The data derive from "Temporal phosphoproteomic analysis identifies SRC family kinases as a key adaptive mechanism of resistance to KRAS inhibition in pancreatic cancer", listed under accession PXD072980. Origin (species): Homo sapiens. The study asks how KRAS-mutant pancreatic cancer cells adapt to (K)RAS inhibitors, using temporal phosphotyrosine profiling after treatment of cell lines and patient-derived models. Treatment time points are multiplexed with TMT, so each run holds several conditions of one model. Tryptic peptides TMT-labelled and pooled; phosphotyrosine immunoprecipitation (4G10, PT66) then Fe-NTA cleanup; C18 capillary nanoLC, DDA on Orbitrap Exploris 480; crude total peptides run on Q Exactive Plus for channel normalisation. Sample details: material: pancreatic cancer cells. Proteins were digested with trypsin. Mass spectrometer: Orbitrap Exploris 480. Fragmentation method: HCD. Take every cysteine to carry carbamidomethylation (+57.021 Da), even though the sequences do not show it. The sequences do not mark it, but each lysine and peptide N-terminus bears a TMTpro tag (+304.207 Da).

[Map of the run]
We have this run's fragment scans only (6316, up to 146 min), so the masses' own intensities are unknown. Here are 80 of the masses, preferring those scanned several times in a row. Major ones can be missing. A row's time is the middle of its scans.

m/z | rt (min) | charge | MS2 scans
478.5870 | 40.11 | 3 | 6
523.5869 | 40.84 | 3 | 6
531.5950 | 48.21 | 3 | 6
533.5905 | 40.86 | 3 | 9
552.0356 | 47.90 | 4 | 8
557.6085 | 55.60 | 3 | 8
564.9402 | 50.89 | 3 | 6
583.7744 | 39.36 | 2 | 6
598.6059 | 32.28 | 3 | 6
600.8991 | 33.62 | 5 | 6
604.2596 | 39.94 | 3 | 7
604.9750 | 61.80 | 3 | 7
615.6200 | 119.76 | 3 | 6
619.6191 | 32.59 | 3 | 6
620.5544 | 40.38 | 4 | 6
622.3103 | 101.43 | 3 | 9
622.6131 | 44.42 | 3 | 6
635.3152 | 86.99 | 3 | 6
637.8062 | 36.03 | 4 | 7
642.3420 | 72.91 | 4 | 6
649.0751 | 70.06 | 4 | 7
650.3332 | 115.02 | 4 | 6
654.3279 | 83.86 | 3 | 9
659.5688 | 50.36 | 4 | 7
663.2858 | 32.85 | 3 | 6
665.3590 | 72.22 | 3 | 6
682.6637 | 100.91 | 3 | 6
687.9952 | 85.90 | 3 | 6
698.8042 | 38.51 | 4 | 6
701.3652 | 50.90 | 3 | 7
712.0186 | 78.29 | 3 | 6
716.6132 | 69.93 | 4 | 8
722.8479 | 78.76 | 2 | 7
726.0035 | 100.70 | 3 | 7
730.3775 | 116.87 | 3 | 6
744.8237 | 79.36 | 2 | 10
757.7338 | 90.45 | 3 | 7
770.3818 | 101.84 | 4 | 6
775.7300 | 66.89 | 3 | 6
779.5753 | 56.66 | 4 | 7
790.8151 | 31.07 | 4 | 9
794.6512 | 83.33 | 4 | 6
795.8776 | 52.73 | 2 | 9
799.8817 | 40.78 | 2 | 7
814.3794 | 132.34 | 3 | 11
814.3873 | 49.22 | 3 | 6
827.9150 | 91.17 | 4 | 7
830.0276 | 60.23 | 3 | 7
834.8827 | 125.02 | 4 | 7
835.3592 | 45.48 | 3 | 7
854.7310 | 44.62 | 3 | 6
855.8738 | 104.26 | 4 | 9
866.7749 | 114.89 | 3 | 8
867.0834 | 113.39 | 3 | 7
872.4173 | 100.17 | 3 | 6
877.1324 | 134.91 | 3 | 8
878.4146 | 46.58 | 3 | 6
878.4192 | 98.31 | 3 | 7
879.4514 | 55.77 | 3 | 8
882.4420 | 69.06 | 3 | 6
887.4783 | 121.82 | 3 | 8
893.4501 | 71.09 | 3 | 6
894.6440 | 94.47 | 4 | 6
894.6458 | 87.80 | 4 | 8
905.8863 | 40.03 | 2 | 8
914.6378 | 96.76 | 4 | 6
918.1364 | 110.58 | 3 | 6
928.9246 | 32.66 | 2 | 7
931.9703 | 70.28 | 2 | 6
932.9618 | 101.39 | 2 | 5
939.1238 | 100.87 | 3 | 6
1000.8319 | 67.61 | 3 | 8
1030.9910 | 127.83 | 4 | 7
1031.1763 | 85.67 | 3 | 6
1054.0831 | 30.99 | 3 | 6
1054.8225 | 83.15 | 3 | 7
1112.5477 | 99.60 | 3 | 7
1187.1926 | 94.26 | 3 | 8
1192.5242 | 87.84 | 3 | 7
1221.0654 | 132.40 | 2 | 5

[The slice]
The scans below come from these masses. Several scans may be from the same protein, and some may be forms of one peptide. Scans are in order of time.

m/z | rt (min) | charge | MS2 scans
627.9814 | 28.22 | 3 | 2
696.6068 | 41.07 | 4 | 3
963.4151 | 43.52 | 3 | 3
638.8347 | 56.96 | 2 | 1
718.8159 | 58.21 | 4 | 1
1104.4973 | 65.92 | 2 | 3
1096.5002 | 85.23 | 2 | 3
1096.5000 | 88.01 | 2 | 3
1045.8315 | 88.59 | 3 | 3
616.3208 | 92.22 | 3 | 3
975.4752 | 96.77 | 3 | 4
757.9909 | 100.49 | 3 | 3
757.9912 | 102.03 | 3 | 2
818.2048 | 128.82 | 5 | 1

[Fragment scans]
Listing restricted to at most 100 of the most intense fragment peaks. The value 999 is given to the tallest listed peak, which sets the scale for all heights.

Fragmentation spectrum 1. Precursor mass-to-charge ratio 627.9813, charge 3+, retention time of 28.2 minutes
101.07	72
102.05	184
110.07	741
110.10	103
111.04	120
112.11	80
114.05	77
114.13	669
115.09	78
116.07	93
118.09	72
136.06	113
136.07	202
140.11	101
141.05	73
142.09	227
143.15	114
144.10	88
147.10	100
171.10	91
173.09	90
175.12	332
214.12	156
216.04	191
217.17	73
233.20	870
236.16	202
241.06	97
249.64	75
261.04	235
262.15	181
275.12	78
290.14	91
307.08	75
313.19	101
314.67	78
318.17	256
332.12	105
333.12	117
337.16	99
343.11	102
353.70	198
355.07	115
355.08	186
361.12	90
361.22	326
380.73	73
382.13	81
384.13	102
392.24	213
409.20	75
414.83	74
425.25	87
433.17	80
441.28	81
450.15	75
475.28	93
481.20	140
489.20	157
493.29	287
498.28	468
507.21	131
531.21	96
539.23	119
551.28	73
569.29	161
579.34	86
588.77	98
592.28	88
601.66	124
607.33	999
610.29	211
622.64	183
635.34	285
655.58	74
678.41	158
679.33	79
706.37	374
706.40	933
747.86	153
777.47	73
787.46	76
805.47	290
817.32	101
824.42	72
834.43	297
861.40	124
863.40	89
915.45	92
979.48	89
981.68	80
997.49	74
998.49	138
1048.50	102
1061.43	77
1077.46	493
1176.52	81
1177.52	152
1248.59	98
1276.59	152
Fragment annotation: immonium Q = 101.07, immonium H = 110.07, immonium Y = 136.07, y1 = 175.12, internal-NV = 214.12, immonium Y(ph) = 216.04, y4(2+) = 249.64, y2 = 262.15, internal-HH = 275.12, internal-NVV = 313.19, y5(2+) = 318.17, internal-QAH = 337.16, internal-VY[Phospho] = 343.11, y3 = 361.22, b1 = 392.24, y7-NH3(2+) = 409.20, b2-H2O = 475.28, b2 = 493.29, y4 = 498.28, y8(2+) = 539.23, a3 = 579.34, y9(2+) = 588.77, b3 = 607.33, y5 = 635.34, a4 = 678.41, y6 = 706.37, b4 = 706.40, a5 = 777.47, b5-H2O = 787.46, b5 = 805.47, y7 = 834.43, b6 = 1048.50, y8 = 1077.46, y9 = 1176.52
Suggested sequence: STNVVY[Phospho]QAHHVSR
Probability: 0.99
From: Bifunctional 3'-phosphoadenosine 5'-phosphosulfate synthase 2 (PAPSS2, O95340)

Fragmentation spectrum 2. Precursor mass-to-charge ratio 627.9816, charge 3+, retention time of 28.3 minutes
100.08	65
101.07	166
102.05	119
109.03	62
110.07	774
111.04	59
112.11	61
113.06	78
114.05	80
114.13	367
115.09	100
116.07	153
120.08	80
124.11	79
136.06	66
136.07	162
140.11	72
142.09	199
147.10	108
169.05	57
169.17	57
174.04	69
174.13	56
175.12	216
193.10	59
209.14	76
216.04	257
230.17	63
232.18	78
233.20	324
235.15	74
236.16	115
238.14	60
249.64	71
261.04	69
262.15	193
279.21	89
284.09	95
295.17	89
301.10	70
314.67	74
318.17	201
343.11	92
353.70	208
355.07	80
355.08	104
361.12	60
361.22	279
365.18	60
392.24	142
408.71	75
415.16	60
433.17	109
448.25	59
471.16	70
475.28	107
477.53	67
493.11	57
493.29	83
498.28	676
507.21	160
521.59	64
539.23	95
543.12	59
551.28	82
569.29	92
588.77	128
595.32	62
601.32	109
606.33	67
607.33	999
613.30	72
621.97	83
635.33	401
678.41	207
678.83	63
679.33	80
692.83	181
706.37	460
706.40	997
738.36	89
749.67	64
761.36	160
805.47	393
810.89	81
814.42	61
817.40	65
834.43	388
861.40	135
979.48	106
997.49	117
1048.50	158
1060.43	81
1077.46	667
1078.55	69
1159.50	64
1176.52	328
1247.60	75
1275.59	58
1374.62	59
Same precursor as scan 1 and at about the same time. Recurring here: that scan's y5, y5(2+), y6, y7, y8, y8(2+), y9 and y9(2+).
Fragment annotation: immonium Q = 101.07, immonium H = 110.07, immonium Y = 136.07, y1 = 175.12, immonium Y(ph) = 216.04, y4(2+) = 249.64, y2 = 262.15, y5(2+) = 318.17, internal-VY[Phospho] = 343.11, y3 = 361.22, b1 = 392.24, y7-H2O(2+) = 408.71, internal-VY[Phospho]Q = 471.16, b2-H2O = 475.28, b2 = 493.29, y4 = 498.28, y8(2+) = 539.23, y9(2+) = 588.77, precursor-H3PO4(3+) = 595.32, b3 = 607.33, precursor-H2O(3+) = 621.97, y5 = 635.33, a4 = 678.41, b9(2+) = 692.83, y6 = 706.37, b4 = 706.40, b10(2+) = 761.36, b5 = 805.47, b11(2+) = 810.89, y7-NH3 = 817.40, y7 = 834.43, b6 = 1048.50, y8-NH3 = 1060.43, y8 = 1077.46, y9-NH3 = 1159.50, y9 = 1176.52, b8 = 1247.60, y10 = 1275.59
Suggested sequence: STNVVY[Phospho]QAHHVSR
Probability: 0.99
From: Bifunctional 3'-phosphoadenosine 5'-phosphosulfate synthase 2 (PAPSS2, O95340)

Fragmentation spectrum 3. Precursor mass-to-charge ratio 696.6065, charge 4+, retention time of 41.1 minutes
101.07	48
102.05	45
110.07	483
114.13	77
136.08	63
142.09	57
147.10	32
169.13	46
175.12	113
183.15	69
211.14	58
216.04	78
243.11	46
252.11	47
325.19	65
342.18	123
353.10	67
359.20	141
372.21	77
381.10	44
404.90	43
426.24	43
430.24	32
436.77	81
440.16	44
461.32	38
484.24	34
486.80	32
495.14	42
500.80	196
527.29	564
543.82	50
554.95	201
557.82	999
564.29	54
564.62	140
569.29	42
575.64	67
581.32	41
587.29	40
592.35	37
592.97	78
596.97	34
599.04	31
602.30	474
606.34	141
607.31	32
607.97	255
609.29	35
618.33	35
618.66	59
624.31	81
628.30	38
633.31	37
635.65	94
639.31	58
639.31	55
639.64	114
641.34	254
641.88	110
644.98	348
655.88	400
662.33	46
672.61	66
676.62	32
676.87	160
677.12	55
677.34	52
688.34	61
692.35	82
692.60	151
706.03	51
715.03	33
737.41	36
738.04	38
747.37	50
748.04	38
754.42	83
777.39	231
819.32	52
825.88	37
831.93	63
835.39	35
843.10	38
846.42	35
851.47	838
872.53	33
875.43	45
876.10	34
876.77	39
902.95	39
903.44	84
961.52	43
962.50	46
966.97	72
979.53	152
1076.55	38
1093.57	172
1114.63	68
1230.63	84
Fragment annotation: immonium Q = 101.07, immonium H = 110.07, immonium Y = 136.08, y1 = 175.12, internal-PL-CO = 183.15, internal-PL = 211.14, immonium Y(ph) = 216.04, internal-QN = 243.11, internal-HN = 252.11, internal-PLN = 325.19, y3-NH3 = 342.18, internal-Y[Phospho]H-CO = 353.10, y3 = 359.20, internal-Y[Phospho]H = 381.10, y8(2+) = 426.24, y4 = 430.24, b6(2+) = 436.77, internal-PVY[Phospho] = 440.16, b1 = 461.32, internal-Y[Phospho]HN = 495.14, b7(2+) = 500.80, y5 = 527.29, b8(2+) = 557.82, b12(3+) = 564.29, b13(3+) = 602.30, b9(2+) = 606.34, y11-NH3(2+) = 607.31, y6-NH3 = 624.31, y6 = 641.34, b14(3+) = 644.98, b10(2+) = 655.88, b15(3+) = 677.34, precursor-NH3(4+) = 692.35, precursor-NH3(4+) 13C = 692.60, b16(3+) = 715.03, y7 = 754.42, b11(2+) = 777.39, internal-PVY[Phospho]HNQ = 819.32, y14(2+) = 835.39, y8 = 851.47, b6 = 872.53, b13(2+) = 902.95, y9-H2O = 961.52, y9-NH3 = 962.50, b14(2+) = 966.97, y9 = 979.53, y10-NH3 = 1076.55, y10 = 1093.57, b8 = 1114.63, y11 = 1230.63
Suggested sequence: RPAGSVQNPVY[Phospho]HNQPLNPAPSR
Probability: 0.99
From: Epidermal growth factor receptor (EGFR, P00533)

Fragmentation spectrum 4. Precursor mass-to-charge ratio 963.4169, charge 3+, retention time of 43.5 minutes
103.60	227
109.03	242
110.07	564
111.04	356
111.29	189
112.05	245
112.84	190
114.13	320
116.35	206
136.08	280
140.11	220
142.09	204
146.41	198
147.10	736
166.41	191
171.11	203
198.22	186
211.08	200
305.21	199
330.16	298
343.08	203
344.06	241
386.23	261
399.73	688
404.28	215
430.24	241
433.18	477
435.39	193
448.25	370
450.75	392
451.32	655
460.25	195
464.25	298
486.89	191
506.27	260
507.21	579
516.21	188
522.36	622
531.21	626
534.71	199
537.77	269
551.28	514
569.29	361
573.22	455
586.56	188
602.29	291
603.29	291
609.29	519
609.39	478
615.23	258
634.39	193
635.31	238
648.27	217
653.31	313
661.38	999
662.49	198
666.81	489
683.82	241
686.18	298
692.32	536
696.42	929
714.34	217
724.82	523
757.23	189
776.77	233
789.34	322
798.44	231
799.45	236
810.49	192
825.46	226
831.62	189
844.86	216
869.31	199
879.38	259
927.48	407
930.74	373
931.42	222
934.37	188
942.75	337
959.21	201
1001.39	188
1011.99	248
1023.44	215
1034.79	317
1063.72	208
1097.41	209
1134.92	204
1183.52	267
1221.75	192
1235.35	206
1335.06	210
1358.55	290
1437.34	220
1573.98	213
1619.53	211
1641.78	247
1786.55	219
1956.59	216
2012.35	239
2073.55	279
Fragment annotation: immonium H = 110.07, immonium Y = 136.08, tag ion = 305.21, b5(2+) = 399.73, y1 = 451.32, b6(2+) = 464.25, y2 = 522.36, b7(2+) = 537.77, b8(2+) = 602.29, y3 = 609.39, y8-NH3(2+) = 648.27, b4 = 661.38, b9(2+) = 666.81, y4 = 696.42, b5 = 798.44, b5 13C = 799.45, y5 = 825.46, b6 = 927.48, y7 = 1183.52
Suggested sequence: GLGEHEM[Oxidation]EEDEEDY[Phospho]ESSAK
Probability: 0.99
From: Leucyl-cystinyl aminopeptidase (LNPEP, Q9UIQ6)

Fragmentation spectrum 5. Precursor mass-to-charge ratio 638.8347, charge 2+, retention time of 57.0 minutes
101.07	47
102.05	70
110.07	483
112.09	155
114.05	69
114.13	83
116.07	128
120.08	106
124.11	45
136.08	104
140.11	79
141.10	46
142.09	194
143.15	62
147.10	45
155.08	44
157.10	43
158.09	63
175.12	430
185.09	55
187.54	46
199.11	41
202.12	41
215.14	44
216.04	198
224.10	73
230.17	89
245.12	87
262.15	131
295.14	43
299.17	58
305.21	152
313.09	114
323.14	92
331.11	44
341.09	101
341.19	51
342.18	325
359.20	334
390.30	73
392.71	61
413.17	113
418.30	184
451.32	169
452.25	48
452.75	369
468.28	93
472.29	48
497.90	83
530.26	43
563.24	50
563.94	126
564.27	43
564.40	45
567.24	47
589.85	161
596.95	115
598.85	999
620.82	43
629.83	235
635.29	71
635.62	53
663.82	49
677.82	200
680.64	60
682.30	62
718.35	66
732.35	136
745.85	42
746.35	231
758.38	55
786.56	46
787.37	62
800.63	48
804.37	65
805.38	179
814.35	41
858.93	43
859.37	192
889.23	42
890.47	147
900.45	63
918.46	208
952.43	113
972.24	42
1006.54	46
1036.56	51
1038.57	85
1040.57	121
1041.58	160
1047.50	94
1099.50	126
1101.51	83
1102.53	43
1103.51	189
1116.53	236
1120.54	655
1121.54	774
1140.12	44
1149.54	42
Fragment annotation: immonium R-NH3 = 112.09, immonium Y = 136.08, y1-NH3 = 158.09, y1 = 175.12, immonium Y(ph) = 216.04, y2-NH3 = 245.12, y2 = 262.15, tag ion = 305.21, y3-H2O = 341.19, y3-NH3 = 342.18, y3 = 359.20, a1 = 390.30, b1 = 418.30, y4 = 472.29, precursor-H3PO4(2+) = 589.85, precursor-H2O(2+) = 629.83, b3 = 718.35, b4-H2O = 787.37, b4 = 805.38, y7 = 859.37, a5 = 890.47, b5-H2O = 900.45, b5 = 918.46
Suggested sequence: LGY[Phospho]SIPSR
Probability: 0.99
From: Claudin-9 (CLDN9, O95484)

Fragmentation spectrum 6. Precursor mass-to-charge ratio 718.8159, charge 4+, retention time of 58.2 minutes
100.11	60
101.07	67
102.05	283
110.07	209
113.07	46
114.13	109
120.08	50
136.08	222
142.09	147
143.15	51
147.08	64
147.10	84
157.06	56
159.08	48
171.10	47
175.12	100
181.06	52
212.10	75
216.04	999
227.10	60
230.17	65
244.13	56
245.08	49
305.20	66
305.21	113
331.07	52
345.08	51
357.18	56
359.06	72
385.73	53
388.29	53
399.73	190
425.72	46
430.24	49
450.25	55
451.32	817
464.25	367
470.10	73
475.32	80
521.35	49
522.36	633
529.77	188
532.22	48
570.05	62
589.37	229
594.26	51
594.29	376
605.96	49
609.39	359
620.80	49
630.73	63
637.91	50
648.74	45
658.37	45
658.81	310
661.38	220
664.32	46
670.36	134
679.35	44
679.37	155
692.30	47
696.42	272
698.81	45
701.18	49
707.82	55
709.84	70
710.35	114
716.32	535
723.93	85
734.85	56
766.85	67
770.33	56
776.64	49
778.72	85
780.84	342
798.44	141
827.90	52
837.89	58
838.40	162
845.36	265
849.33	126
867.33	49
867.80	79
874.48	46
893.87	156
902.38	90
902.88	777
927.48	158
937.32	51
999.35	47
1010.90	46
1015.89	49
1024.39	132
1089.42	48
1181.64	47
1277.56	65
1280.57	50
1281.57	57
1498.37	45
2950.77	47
Against scan 4, this peptide measures about 15.99 Da lighter. Shared peaks include that scan's b5, b5(2+), b6, b6(2+), y1, y2, y3 and y4. Shifted by that mass, divided by the ion's charge: scan 4's b7(2+) to 529.77, b8(2+) to 594.29, b9(2+) to 658.81.
Fragment annotation: immonium E = 102.05, immonium H = 110.07, immonium Y = 136.08, internal-SA = 159.08, immonium Y(ph) = 216.04, internal-ED = 245.08, y3(2+) = 305.20, tag ion = 305.21, internal-DY[Phospho]-CO = 331.07, internal-DY[Phospho] = 359.06, b5(2+) = 399.73, y1 = 451.32, b6(2+) = 464.25, b2 = 475.32, y2 = 522.36, b7(2+) = 529.77, b8(2+) = 594.29, y3 = 609.39, b9(2+) = 658.81, b4 = 661.38, y4 = 696.42, b10(2+) = 716.32, b11(2+) = 780.84, b5 = 798.44, b12(2+) = 845.36, b13-H2O(2+) = 893.87, b13(2+) = 902.88, b6 = 927.48, b14(2+) = 1024.39
Suggested sequence: GLGEHEMEEDEEDY[Phospho]ESSAK
Probability: 0.99
From: Leucyl-cystinyl aminopeptidase (LNPEP, Q9UIQ6)

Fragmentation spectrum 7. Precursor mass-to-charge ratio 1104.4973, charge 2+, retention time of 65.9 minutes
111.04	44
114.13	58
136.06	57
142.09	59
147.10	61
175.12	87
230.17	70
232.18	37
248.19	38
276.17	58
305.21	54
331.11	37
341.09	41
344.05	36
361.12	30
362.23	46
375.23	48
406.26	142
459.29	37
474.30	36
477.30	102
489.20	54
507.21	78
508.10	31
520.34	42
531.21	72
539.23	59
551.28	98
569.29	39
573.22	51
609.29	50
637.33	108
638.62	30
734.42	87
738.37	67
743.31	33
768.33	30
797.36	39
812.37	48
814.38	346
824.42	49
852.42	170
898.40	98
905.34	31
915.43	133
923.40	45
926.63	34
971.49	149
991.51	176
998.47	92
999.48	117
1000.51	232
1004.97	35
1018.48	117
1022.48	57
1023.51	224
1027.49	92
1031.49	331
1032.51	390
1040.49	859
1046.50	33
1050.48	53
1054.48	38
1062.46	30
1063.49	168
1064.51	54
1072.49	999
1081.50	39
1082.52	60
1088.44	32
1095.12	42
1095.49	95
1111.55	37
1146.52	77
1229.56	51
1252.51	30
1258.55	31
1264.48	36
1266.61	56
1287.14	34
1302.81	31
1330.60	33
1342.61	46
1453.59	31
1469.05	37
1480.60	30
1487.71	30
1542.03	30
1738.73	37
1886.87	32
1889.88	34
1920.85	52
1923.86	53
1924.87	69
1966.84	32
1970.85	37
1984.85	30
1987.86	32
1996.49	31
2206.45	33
Fragment annotation: y1 = 175.12, y2 = 276.17, tag ion = 305.21, y3 = 375.23, b1 = 406.26, b2-H2O = 459.29, y4 = 474.30, b2 = 477.30, internal-PY[Phospho]VV = 539.23, b3 = 637.33, b4 = 738.37, y6-NH3 = 797.36, y6 = 814.38, a5 = 824.42, b5 = 852.42, y7-NH3 = 898.40, y7 = 915.43, a6 = 971.49, y8-CH4SO = 998.47, b6 = 999.48, y8 = 1062.46, precursor-CH4SO(2+) = 1072.49, b7-CH4SO = 1082.52, precursor-H2O(2+) = 1095.49, b7 = 1146.52, b8-CH4SO = 1229.56, b9-CH4SO = 1330.60, y11-NH3 = 1453.59, y14-CH4SO = 1738.73
Suggested sequence: TACTNFM[Oxidation]M[Oxidation]TPY[Phospho]VVTR
Probability: 0.99
From: Mitogen-activated protein kinase 9 (MAPK9, P45984)

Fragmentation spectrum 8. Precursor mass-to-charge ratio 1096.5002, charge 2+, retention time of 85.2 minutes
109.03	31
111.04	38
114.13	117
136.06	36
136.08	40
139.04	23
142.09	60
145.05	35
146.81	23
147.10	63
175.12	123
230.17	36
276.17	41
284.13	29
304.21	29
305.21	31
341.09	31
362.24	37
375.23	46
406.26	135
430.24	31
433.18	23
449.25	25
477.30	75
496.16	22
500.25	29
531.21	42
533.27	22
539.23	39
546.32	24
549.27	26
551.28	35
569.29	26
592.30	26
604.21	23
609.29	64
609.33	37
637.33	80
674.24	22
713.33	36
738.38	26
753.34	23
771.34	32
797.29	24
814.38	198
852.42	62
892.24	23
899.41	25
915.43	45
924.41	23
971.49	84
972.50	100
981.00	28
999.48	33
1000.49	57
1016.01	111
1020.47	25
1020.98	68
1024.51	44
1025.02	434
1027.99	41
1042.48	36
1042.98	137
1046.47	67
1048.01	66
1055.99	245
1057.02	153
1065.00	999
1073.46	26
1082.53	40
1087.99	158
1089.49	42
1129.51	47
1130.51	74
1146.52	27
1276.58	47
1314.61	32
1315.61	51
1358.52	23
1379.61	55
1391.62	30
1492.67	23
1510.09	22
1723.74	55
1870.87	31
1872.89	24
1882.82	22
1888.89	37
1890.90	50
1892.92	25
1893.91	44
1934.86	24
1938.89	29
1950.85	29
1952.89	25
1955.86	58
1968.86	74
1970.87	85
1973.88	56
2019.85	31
Relative to scan 7, the neutral mass is about 15.99 Da lighter. The peaks in common include scan 7's b5, b6, b7, y1, y2, y3, y6 and y7. Shifted by that mass: scan 7's y8 to 1046.47.
Fragment annotation: immonium Y = 136.08, y1 = 175.12, y2 = 276.17, tag ion = 305.21, y3 = 375.23, b1 = 406.26, b2 = 477.30, a3 = 609.33, b3 = 637.33, b4 = 738.38, y6 = 814.38, b5 = 852.42, y7 = 915.43, a6 = 971.49, a6 13C = 972.50, b6 = 999.48, y8 = 1046.47, b7-CH4SO = 1082.53, precursor-NH3(2+) = 1087.99, y9-CH4SO = 1129.51, b7 = 1146.52, y10-CH4SO = 1276.58, b9-CH4SO = 1314.61, b9-CH4SO 13C = 1315.61
Suggested sequence: TACTNFM[Oxidation]MTPY[Phospho]VVTR
Probability: 0.98
From: Mitogen-activated protein kinase 9 (MAPK9, P45984)

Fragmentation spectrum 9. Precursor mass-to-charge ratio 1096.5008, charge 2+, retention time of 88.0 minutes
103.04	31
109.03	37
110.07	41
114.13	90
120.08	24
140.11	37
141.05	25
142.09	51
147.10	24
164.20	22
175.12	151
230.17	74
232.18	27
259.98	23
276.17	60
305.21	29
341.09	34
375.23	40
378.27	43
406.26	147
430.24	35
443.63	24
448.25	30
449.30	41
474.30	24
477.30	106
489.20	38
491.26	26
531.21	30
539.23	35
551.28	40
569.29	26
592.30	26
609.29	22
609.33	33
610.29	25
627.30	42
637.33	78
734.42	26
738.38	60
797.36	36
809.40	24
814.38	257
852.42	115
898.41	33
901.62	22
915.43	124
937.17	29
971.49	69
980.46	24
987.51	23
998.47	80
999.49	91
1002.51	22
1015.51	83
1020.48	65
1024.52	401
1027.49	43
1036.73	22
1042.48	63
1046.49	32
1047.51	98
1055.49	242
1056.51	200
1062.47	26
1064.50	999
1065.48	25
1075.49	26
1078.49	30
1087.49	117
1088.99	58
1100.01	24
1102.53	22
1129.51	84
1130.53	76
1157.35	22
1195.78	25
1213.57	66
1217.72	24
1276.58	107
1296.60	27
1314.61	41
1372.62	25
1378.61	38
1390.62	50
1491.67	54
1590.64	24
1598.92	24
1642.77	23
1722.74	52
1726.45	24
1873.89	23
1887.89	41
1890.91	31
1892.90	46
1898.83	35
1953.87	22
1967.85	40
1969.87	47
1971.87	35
Same precursor as scan 8, but 3 min later. A modification may sit on another residue here, which would move the fragments between the two sites. Recurring here: scan 8's b4, b5, b6, y1, y2, y3, y6 and y7.
Fragment annotation: immonium F = 120.08, y1 = 175.12, y2 = 276.17, tag ion = 305.21, y3 = 375.23, a1 = 378.27, b1 = 406.26, a2 = 449.30, y4 = 474.30, b2 = 477.30, internal-PY[Phospho]VV = 539.23, a3 = 609.33, b3 = 637.33, b4 = 738.38, y6-NH3 = 797.36, y6 = 814.38, b5 = 852.42, y7-NH3 = 898.41, y7 = 915.43, a6 = 971.49, y8-CH4SO = 998.47, b6 = 999.49, precursor-H3PO4(2+) = 1047.51, y8 = 1062.47, precursor-CH4SO(2+) = 1064.50, precursor-H2O(2+) = 1087.49, a7 = 1102.53, y9-CH4SO = 1129.51, b7 = 1130.53, b8-CH4SO = 1213.57, y10-CH4SO = 1276.58, b9-CH4SO = 1314.61, b9 = 1378.61, y11-CH4SO = 1390.62, y12-CH4SO = 1491.67, y14-CH4SO = 1722.74, b13-H2O = 1898.83, b14-CH4SO = 1953.87
Suggested sequence: TACTNFMM[Oxidation]TPY[Phospho]VVTR
Probability: 0.95
From: Mitogen-activated protein kinase 9 (MAPK9, P45984)

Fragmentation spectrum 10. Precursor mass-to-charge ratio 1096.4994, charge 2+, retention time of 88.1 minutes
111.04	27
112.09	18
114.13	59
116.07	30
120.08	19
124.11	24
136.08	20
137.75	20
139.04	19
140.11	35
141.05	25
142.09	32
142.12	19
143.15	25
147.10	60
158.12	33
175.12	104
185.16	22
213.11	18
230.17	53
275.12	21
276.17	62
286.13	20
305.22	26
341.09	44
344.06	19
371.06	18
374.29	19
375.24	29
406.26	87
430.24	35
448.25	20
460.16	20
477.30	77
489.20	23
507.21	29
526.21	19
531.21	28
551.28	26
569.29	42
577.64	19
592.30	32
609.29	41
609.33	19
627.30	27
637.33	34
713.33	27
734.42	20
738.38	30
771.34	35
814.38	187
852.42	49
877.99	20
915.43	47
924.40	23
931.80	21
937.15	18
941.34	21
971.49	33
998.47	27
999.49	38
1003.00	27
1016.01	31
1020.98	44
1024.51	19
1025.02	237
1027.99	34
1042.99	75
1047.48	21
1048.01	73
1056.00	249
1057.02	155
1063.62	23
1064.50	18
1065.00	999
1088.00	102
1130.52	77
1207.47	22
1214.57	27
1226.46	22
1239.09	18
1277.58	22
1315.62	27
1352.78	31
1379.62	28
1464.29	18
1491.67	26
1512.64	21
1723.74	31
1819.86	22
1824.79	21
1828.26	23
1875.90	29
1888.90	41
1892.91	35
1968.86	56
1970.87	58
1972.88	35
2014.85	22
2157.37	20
Same precursor as scan 8, but 3 min later. A modification may sit on another residue here, which would move the fragments between the two sites. Recurring here: scan 8's b4, b5, b6, y1, y2, y3, y6 and y7.
Fragment annotation: immonium R-NH3 = 112.09, immonium F = 120.08, immonium Y = 136.08, y1 = 175.12, y2 = 276.17, tag ion = 305.22, y3 = 375.24, b1 = 406.26, b2 = 477.30, a3 = 609.33, b3 = 637.33, b4 = 738.38, y6 = 814.38, b5 = 852.42, y7 = 915.43, a6 = 971.49, y8-CH4SO = 998.47, b6 = 999.49, precursor-CH4SO(2+) = 1064.50, precursor-NH3(2+) = 1088.00, b8 = 1277.58, y12-CH4SO = 1491.67
Suggested sequence: TACTNFMM[Oxidation]TPY[Phospho]VVTR
Probability: 0.80
Competing matches: TACTNFM[Oxidation]MTPY[Phospho]VVTR (0.15)
The site of the modification is ambiguous.
From: Mitogen-activated protein kinase 9 (MAPK9, P45984)

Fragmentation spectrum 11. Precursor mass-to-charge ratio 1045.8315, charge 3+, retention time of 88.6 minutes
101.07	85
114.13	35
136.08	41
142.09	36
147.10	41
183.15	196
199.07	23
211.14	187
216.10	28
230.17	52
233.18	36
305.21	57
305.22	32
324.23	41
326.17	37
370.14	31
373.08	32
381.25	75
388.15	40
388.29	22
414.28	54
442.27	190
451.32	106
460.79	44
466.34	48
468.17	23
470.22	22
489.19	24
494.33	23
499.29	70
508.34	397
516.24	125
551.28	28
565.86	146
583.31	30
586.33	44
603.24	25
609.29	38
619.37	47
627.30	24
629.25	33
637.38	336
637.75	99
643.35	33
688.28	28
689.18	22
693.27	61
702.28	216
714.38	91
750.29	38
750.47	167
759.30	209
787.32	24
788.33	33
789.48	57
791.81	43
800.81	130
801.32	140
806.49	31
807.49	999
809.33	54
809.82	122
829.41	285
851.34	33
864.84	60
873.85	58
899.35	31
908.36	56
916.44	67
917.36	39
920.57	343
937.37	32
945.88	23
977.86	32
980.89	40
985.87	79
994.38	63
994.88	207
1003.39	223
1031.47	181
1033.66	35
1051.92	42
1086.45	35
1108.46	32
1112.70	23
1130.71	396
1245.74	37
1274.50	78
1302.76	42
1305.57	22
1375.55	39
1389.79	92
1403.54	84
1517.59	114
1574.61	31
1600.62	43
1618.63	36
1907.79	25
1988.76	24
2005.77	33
Fragment annotation: immonium Q = 101.07, immonium Y = 136.08, internal-PL-CO = 183.15, internal-PL = 211.14, internal-NT = 216.10, tag ion = 305.21, internal-PLL = 324.23, internal-DPL = 326.17, internal-Y[Phospho]E = 373.08, internal-PLLG = 381.25, internal-QSGD = 388.15, a1 = 414.28, b1 = 442.27, y1 = 451.32, y6(2+) = 460.79, internal-PLLGL = 494.33, b2 = 499.29, y2 = 508.34, b8(2+) = 516.24, y8(2+) = 565.86, b3 = 586.33, y3-H2O = 619.37, y3 = 637.38, b9(2+) = 637.75, b4 = 643.35, b10-H2O(2+) = 693.27, b10(2+) = 702.28, b5 = 714.38, b11-H2O(2+) = 750.29, y4 = 750.47, b11(2+) = 759.30, y5-H2O = 789.48, b12-H2O(2+) = 800.81, b12-H2O(2+) 13C = 801.32, y5 = 807.49, b12(2+) = 809.82, b6 = 829.41, b13-H2O(2+) = 864.84, b13(2+) = 873.85, b14-H2O(2+) = 908.36, b7 = 916.44, b14(2+) = 917.36, y6 = 920.57, b15-NH3(2+) = 937.37, b15(2+) = 945.88, b16-H2O(2+) = 994.38, b16-NH3(2+) = 994.88, b16(2+) = 1003.39, b8 = 1031.47, y7 = 1033.66, b17(2+) = 1051.92, b18(2+) = 1108.46, y8-H2O = 1112.70, y8 = 1130.71, y9 = 1245.74, b9 = 1274.50, y10 = 1302.76, b22-H2O(2+) = 1305.57, a10 = 1375.55, y11 = 1389.79, b10 = 1403.54, b11 = 1517.59, b12-H2O = 1600.62, b12 = 1618.63, b16-NH3 = 1988.76, b16 = 2005.77
Suggested sequence: HGSGADSDY[Phospho]ENTQSGDPLLGLEGK
Probability: 0.99
From: ARF GTPase-activating protein GIT1 (GIT1, Q9Y2X7)

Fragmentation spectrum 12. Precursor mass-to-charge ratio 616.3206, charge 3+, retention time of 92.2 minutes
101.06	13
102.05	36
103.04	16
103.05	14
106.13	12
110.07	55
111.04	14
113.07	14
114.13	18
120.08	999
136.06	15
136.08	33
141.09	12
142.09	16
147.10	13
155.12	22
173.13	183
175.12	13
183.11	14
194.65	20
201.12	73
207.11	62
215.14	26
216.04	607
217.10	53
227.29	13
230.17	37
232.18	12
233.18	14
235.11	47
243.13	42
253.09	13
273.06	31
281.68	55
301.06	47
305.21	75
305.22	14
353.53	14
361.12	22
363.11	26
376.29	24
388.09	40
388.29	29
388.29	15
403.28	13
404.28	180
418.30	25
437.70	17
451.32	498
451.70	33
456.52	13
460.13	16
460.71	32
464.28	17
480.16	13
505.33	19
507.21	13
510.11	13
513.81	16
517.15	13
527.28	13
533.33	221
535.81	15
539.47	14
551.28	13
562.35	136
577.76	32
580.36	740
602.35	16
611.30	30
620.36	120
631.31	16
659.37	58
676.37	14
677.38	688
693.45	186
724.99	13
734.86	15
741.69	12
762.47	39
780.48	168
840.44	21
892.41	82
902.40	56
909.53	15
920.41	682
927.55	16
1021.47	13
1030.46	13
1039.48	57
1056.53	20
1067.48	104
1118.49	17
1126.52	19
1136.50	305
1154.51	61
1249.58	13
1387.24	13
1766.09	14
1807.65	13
Fragment annotation: immonium E = 102.05, immonium F = 120.08, immonium Y = 136.08, internal-SL-CO = 173.13, internal-SL-H2O = 183.11, internal-SL = 201.12, internal-FS-CO = 207.11, internal-LE-CO = 215.14, immonium Y(ph) = 216.04, internal-FS-H2O = 217.10, internal-FS = 235.11, internal-LE = 243.13, internal-GY[Phospho]-CO = 273.06, y2-H2O(2+) = 281.68, internal-GY[Phospho] = 301.06, tag ion = 305.21, a1 = 376.29, internal-SGY[Phospho] = 388.09, b1 = 404.28, y1 = 451.32, a2 = 505.33, b2 = 533.33, y2-H2O = 562.35, y2 = 580.36, b3-H2O = 602.35, b3 = 620.36, b4-H2O = 659.37, b4 = 677.38, y3 = 693.45, y4-H2O = 762.47, y4 = 780.48, a5 = 892.41, b5-H2O = 902.40, y5-H2O = 909.53, b5 = 920.41, y5 = 927.55, a6 = 1039.48, b6 = 1067.48, a7 = 1126.52, b7-H2O = 1136.50, b7 = 1154.51, b8-H2O = 1249.58
Suggested sequence: VESGY[Phospho]FSLEK
Probability: 0.99
From: Myosin phosphatase Rho-interacting protein (MPRIP, Q6WCQ1)

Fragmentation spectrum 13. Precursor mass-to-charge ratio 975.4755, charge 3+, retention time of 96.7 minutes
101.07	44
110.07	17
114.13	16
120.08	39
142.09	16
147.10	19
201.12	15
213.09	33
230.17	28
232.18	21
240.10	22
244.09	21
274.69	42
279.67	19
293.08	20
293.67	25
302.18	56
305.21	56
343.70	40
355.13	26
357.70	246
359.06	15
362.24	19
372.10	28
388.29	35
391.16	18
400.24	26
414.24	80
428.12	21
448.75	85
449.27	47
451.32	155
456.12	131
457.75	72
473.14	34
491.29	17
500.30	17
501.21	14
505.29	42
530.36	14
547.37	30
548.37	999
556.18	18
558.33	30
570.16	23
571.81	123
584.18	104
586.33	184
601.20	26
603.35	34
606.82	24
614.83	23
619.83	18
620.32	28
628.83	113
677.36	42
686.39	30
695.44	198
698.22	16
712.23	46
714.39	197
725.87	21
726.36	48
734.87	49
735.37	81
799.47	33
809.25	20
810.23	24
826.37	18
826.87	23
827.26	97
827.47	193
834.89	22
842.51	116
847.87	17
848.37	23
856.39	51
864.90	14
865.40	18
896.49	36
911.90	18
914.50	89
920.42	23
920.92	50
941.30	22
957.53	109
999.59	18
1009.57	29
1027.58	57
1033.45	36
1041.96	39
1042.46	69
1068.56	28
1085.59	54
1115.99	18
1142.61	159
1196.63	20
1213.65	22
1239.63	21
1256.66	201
Fragment annotation: immonium Q = 101.07, immonium H = 110.07, immonium F = 120.08, internal-IS = 201.12, internal-PD = 213.09, internal-QD = 244.09, y2(2+) = 274.69, b3(2+) = 293.67, tag ion = 305.21, b4(2+) = 357.70, internal-DY[Phospho] = 359.06, b1 = 362.24, internal-Y[Phospho]Q = 372.10, internal-QDF = 391.16, b5(2+) = 414.24, b6-H2O(2+) = 448.75, b2 = 449.27, y1 = 451.32, internal-PDY[Phospho] = 456.12, b6(2+) = 457.75, b7-H2O(2+) = 505.29, y2-H2O = 530.36, y2 = 548.37, a3 = 558.33, internal-NPDY[Phospho] = 570.16, b8(2+) = 571.81, internal-PDY[Phospho]Q = 584.18, b3 = 586.33, b9-H2O(2+) = 619.83, b9-NH3(2+) = 620.32, b9(2+) = 628.83, b10(2+) = 677.36, a4 = 686.39, y3 = 695.44, internal-PDY[Phospho]QQ = 712.23, b4 = 714.39, b11-H2O(2+) = 725.87, b11-NH3(2+) = 726.36, b11(2+) = 734.87, b11(2+) 13C = 735.37, a5 = 799.47, y10-NH3(2+) = 826.37, y10-NH3(2+) 13C = 826.87, internal-PDY[Phospho]QQD = 827.26, b5 = 827.47, y10(2+) = 834.89, y4 = 842.51, b12-NH3(2+) = 847.87, b12-NH3(2+) 13C = 848.37, b12(2+) = 856.39, b6-H2O = 896.49, b13-NH3(2+) = 911.90, b6 = 914.50, b13(2+) = 920.42, b13(2+) 13C = 920.92, y5 = 957.53, a7 = 999.59, b7-H2O = 1009.57, b7 = 1027.58, b15-NH3(2+) = 1033.45, b15(2+) = 1041.96, b15(2+) 13C = 1042.46, y6-NH3 = 1068.56, y6 = 1085.59, b8 = 1142.61, y7-NH3 = 1196.63, y7 = 1213.65, b9-NH3 = 1239.63, b9 = 1256.66
Suggested sequence: GSHQISLDNPDY[Phospho]QQDFFPK
Probability: 0.99
From: Epidermal growth factor receptor (EGFR, P00533)

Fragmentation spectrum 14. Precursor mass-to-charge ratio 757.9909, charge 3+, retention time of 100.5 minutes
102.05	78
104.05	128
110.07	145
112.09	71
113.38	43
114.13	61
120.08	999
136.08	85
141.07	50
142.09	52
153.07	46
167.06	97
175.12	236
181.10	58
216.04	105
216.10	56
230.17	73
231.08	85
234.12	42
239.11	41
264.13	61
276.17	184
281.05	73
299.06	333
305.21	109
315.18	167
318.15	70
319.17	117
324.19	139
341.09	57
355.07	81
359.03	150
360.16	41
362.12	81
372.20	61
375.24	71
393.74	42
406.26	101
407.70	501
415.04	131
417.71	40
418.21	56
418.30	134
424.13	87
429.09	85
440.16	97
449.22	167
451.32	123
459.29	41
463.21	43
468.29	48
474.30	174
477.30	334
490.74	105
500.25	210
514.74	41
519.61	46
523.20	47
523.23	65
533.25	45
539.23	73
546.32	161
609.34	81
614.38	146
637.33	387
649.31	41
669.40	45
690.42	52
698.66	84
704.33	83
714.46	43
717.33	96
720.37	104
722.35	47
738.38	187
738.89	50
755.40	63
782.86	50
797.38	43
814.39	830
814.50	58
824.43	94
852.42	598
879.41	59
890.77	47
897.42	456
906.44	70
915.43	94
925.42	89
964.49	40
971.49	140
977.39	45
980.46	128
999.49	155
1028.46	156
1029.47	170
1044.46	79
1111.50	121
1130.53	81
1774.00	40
Against scan 7, this peptide measures about 63.97 Da heavier. Shared peaks include scan 7's b4, b5, b6, y1, y2, y3, y4 and y6.
Fragment annotation: immonium M = 104.05, immonium R-NH3 = 112.09, immonium F = 120.08, immonium Y = 136.08, y1 = 175.12, immonium Y(ph) = 216.04, internal-TN = 216.10, y2 = 276.17, tag ion = 305.21, internal-PY[Phospho] = 341.09, y3 = 375.24, b1 = 406.26, y6(2+) = 407.70, internal-PY[Phospho]V = 440.16, y7-H3PO4(2+) = 449.22, b2-H2O = 459.29, y4 = 474.30, b2 = 477.30, internal-CTNF = 523.20, internal-PY[Phospho]VV = 539.23, a3 = 609.34, b3 = 637.33, y5 = 717.33, b4-H2O = 720.37, b4 = 738.38, y6 = 814.39, a5 = 824.43, b5 = 852.42, y7-H3PO4 = 897.42, a6 = 971.49, y7-H2O = 977.39, b6 = 999.49, y8-H3PO4 = 1044.46, b7 = 1130.53
Suggested sequence: TACTNFMM[Oxidation]T[Phospho]PY[Phospho]VVTR
Probability: 0.50
Competing matches: TACTNFM[Oxidation]MT[Phospho]PY[Phospho]VVTR (0.45)
The site of the modification is ambiguous.
From: Mitogen-activated protein kinase 9 (MAPK9, P45984)

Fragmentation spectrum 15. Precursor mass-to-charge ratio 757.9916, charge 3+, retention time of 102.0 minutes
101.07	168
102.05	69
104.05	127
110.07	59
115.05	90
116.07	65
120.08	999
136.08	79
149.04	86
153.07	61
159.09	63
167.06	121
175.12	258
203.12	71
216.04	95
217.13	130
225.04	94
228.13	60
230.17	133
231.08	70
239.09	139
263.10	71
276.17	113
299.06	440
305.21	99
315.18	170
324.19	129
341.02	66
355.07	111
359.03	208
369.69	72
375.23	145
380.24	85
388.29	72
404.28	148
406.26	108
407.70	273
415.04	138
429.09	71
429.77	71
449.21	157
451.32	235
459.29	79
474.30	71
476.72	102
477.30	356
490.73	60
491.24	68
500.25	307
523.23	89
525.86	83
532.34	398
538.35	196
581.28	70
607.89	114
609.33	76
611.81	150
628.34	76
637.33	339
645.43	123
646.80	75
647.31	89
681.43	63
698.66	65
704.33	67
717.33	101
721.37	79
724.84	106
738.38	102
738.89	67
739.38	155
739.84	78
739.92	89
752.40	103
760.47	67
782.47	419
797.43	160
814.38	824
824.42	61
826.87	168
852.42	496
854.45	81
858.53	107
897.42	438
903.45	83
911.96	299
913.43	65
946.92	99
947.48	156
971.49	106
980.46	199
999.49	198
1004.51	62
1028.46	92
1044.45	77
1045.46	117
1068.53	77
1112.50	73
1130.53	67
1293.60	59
Against scan 7, the neutral mass is about 63.97 Da heavier. Shared peaks include scan 7's b4, b5, b6, y1, y2, y3, y4 and y6.
Fragment annotation: immonium M = 104.05, immonium F = 120.08, immonium Y = 136.08, y1 = 175.12, immonium Y(ph) = 216.04, y2 = 276.17, tag ion = 305.21, y3 = 375.23, b1 = 406.26, y6(2+) = 407.70, y7-H3PO4(2+) = 449.21, b2-H2O = 459.29, y4 = 474.30, b2 = 477.30, a3 = 609.33, b3 = 637.33, y5 = 717.33, b4 = 738.38, y6 = 814.38, a5 = 824.42, b5 = 852.42, y7-H3PO4 = 897.42, a6 = 971.49, b6 = 999.49, y8-H3PO4 = 1044.45, b7 = 1130.53
Suggested sequence: TACTNFMM[Oxidation]T[Phospho]PY[Phospho]VVTR
Probability: 0.90
Competing matches: TACTNFM[Oxidation]MT[Phospho]PY[Phospho]VVTR (0.10)
The site of the modification is ambiguous.
From: Mitogen-activated protein kinase 9 (MAPK9, P45984)

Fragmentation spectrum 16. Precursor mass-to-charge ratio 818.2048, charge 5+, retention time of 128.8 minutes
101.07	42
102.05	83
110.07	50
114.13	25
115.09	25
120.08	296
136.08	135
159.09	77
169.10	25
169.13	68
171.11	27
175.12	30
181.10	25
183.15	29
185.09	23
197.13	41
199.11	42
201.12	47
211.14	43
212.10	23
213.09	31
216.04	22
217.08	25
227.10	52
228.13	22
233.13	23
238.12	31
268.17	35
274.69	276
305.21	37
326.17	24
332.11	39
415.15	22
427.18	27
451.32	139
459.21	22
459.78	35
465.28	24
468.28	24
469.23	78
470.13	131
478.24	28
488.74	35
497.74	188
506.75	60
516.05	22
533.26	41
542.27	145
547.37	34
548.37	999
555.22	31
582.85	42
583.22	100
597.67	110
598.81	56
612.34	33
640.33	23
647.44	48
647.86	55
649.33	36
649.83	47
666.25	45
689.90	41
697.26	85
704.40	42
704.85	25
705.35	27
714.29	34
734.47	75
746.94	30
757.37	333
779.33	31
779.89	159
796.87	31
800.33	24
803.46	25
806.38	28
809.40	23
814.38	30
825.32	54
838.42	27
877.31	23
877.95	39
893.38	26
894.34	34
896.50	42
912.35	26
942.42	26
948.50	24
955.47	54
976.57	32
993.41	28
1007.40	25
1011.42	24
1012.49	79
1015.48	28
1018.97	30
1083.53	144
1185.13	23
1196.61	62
Fragment annotation: immonium Q = 101.07, immonium E = 102.05, immonium F = 120.08, immonium Y = 136.08, internal-PV-CO = 169.13, internal-PT-CO = 171.11, internal-PT-H2O = 181.10, internal-LP-CO = 183.15, internal-DP-CO = 185.09, internal-PV = 197.13, internal-PT = 199.11, internal-SI = 201.12, internal-LP = 211.14, internal-DP = 213.09, immonium Y(ph) = 216.04, internal-DT = 217.08, internal-PE = 227.10, internal-IN = 228.13, y2(2+) = 274.69, tag ion = 305.21, internal-VPE = 326.17, internal-EDS = 332.11, y1 = 451.32, internal-LTED = 459.21, b1 = 468.28, internal-PEY[Phospho] = 470.13, y2 = 548.37, internal-PEY[Phospho]I = 583.22, y3 = 647.44, internal-PVPEY[Phospho] = 666.25, internal-PEY[Phospho]IN = 697.26, y4 = 734.47, b4 = 757.37, internal-PVPEY[Phospho]I = 779.33, y10(2+) = 779.89, internal-PEY[Phospho]INQ = 825.32, y12(2+) = 877.95, b6 = 955.47, y6 = 976.57, b7 = 1012.49, b8 = 1083.53, b9 = 1196.61
Suggested sequence: YSSDPTGALTEDSIDDTFLPVPEY[Phospho]INQSVPK
Probability: 0.90
From: Epidermal growth factor receptor (EGFR, P00533)

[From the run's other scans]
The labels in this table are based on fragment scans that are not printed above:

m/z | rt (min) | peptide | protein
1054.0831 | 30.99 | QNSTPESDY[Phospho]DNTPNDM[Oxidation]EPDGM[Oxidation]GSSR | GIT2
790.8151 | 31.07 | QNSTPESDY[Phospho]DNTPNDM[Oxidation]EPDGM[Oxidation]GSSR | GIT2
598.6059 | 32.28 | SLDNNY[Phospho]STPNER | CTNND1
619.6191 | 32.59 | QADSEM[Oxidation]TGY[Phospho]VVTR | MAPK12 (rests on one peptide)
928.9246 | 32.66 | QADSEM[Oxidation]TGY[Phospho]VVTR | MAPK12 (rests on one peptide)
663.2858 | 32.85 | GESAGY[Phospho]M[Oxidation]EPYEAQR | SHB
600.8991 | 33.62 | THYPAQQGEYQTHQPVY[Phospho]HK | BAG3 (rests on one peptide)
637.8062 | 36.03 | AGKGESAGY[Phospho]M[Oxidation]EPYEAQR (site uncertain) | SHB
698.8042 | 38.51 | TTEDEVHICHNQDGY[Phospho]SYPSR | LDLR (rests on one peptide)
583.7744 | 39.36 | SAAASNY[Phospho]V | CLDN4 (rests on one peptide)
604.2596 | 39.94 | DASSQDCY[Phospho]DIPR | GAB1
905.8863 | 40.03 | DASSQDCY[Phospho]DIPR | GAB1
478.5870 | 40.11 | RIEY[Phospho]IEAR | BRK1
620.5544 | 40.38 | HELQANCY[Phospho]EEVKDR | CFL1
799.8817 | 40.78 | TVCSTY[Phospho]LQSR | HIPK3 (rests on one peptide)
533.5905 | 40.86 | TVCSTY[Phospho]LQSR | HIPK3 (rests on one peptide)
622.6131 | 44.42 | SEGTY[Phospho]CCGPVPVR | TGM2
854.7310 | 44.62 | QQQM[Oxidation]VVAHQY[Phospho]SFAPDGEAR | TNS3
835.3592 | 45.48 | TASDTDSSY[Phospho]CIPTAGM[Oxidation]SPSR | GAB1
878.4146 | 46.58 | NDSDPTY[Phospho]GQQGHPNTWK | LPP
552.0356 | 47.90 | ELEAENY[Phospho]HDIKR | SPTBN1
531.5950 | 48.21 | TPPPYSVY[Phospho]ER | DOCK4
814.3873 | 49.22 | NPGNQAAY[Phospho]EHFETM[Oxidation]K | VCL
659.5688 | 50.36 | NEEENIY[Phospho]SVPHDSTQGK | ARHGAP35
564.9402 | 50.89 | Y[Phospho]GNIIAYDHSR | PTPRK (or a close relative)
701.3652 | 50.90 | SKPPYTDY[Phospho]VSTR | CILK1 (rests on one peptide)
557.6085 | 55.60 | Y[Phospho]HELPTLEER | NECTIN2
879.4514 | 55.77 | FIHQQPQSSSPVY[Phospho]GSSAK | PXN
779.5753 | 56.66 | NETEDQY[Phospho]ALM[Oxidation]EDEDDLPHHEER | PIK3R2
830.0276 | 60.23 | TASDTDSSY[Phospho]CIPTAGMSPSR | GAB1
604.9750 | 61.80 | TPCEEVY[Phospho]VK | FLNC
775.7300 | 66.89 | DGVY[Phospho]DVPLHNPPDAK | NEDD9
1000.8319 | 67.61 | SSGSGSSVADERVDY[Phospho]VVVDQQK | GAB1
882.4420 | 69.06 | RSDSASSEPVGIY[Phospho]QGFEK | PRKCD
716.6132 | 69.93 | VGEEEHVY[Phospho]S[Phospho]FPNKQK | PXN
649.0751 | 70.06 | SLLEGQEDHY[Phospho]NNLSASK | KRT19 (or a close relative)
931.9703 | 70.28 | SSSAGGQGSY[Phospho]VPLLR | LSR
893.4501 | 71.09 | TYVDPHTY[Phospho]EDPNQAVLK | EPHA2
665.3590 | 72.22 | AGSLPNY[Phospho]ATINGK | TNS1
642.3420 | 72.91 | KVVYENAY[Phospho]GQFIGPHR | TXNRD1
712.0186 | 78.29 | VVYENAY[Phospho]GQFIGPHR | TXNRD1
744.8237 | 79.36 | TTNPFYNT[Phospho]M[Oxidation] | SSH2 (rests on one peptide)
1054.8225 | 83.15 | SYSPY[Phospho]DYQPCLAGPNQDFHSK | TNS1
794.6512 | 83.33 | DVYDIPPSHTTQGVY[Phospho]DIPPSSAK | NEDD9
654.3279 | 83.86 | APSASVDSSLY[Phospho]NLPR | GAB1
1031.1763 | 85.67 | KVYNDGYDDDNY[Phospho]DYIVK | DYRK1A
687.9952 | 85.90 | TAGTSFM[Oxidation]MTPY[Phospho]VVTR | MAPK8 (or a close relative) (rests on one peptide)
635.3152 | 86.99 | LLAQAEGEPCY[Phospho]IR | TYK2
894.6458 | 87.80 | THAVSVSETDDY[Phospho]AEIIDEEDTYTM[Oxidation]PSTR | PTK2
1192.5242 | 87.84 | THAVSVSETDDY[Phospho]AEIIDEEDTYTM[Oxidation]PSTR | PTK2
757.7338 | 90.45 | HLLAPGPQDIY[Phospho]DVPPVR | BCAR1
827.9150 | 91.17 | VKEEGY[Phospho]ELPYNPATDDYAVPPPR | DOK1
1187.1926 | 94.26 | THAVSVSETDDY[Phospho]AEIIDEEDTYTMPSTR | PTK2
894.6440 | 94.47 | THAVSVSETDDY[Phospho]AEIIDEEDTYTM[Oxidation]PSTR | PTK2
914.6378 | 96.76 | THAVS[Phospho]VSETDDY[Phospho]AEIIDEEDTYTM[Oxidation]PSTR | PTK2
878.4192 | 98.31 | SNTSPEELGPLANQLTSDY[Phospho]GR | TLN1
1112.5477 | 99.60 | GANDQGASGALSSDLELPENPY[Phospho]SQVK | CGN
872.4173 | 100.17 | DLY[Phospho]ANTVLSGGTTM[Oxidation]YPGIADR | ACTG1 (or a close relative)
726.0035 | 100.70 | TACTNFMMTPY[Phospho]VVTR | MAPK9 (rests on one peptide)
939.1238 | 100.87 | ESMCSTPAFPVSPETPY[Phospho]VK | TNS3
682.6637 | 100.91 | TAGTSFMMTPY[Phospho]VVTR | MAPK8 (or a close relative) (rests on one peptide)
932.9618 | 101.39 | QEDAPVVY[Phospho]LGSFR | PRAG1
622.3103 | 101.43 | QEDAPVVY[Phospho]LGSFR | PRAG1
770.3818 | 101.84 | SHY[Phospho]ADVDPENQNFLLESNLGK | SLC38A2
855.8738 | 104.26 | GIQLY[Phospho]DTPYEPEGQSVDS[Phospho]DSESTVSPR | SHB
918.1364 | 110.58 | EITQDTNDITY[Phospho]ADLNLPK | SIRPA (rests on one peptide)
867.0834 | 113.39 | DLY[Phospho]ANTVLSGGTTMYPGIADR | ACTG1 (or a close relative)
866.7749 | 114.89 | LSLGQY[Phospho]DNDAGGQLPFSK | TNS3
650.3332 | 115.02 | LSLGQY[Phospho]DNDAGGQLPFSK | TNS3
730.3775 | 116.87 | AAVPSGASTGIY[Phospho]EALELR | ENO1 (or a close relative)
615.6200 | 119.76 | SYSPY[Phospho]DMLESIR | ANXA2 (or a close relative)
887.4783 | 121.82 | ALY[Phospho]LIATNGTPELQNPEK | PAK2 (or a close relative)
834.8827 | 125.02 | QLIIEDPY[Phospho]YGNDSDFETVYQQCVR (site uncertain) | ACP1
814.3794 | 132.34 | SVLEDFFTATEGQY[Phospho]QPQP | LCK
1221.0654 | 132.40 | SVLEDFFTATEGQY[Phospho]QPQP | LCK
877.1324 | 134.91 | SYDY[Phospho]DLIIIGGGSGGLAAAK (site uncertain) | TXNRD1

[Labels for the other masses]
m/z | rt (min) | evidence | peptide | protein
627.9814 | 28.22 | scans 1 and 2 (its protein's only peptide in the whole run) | STNVVY[Phospho]QAHHVSR | PAPSS2 (rests on one peptide)
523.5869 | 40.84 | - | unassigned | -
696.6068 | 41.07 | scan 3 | RPAGSVQNPVY[Phospho]HNQPLNPAPSR | EGFR
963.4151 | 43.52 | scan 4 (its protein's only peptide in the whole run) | GLGEHEM[Oxidation]EEDEEDY[Phospho]ESSAK | LNPEP (rests on one peptide)
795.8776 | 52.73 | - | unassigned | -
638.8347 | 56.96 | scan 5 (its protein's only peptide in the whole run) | LGY[Phospho]SIPSR | CLDN9 (rests on one peptide)
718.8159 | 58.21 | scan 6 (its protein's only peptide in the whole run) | GLGEHEMEEDEEDY[Phospho]ESSAK | LNPEP (rests on one peptide)
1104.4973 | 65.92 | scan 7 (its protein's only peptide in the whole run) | TACTNFM[Oxidation]M[Oxidation]TPY[Phospho]VVTR | MAPK9 (rests on one peptide)
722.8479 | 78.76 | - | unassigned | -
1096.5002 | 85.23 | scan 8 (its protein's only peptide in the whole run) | TACTNFM[Oxidation]MTPY[Phospho]VVTR | MAPK9 (rests on one peptide)
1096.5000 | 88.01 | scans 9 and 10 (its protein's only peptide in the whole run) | TACTNFMM[Oxidation]TPY[Phospho]VVTR | MAPK9 (rests on one peptide)
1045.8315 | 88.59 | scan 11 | HGSGADSDY[Phospho]ENTQSGDPLLGLEGK | GIT1
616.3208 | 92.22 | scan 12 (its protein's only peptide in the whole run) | VESGY[Phospho]FSLEK | MPRIP (rests on one peptide)
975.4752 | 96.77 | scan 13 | GSHQISLDNPDY[Phospho]QQDFFPK | EGFR
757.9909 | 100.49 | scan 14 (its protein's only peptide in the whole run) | TACTNFMM[Oxidation]T[Phospho]PY[Phospho]VVTR (site uncertain) | MAPK9 (rests on one peptide)
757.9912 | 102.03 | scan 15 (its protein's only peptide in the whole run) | TACTNFMM[Oxidation]T[Phospho]PY[Phospho]VVTR (site uncertain) | MAPK9 (rests on one peptide)
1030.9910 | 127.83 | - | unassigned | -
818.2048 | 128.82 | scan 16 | YSSDPTGALTEDSIDDTFLPVPEY[Phospho]INQSVPK | EGFR

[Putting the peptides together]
- Scans 3, 13 and 16: 3 peptides of Epidermal growth factor receptor (EGFR, P00533). These scans cover residues 1069-1121 and 1161-1179 of its 1210 residues.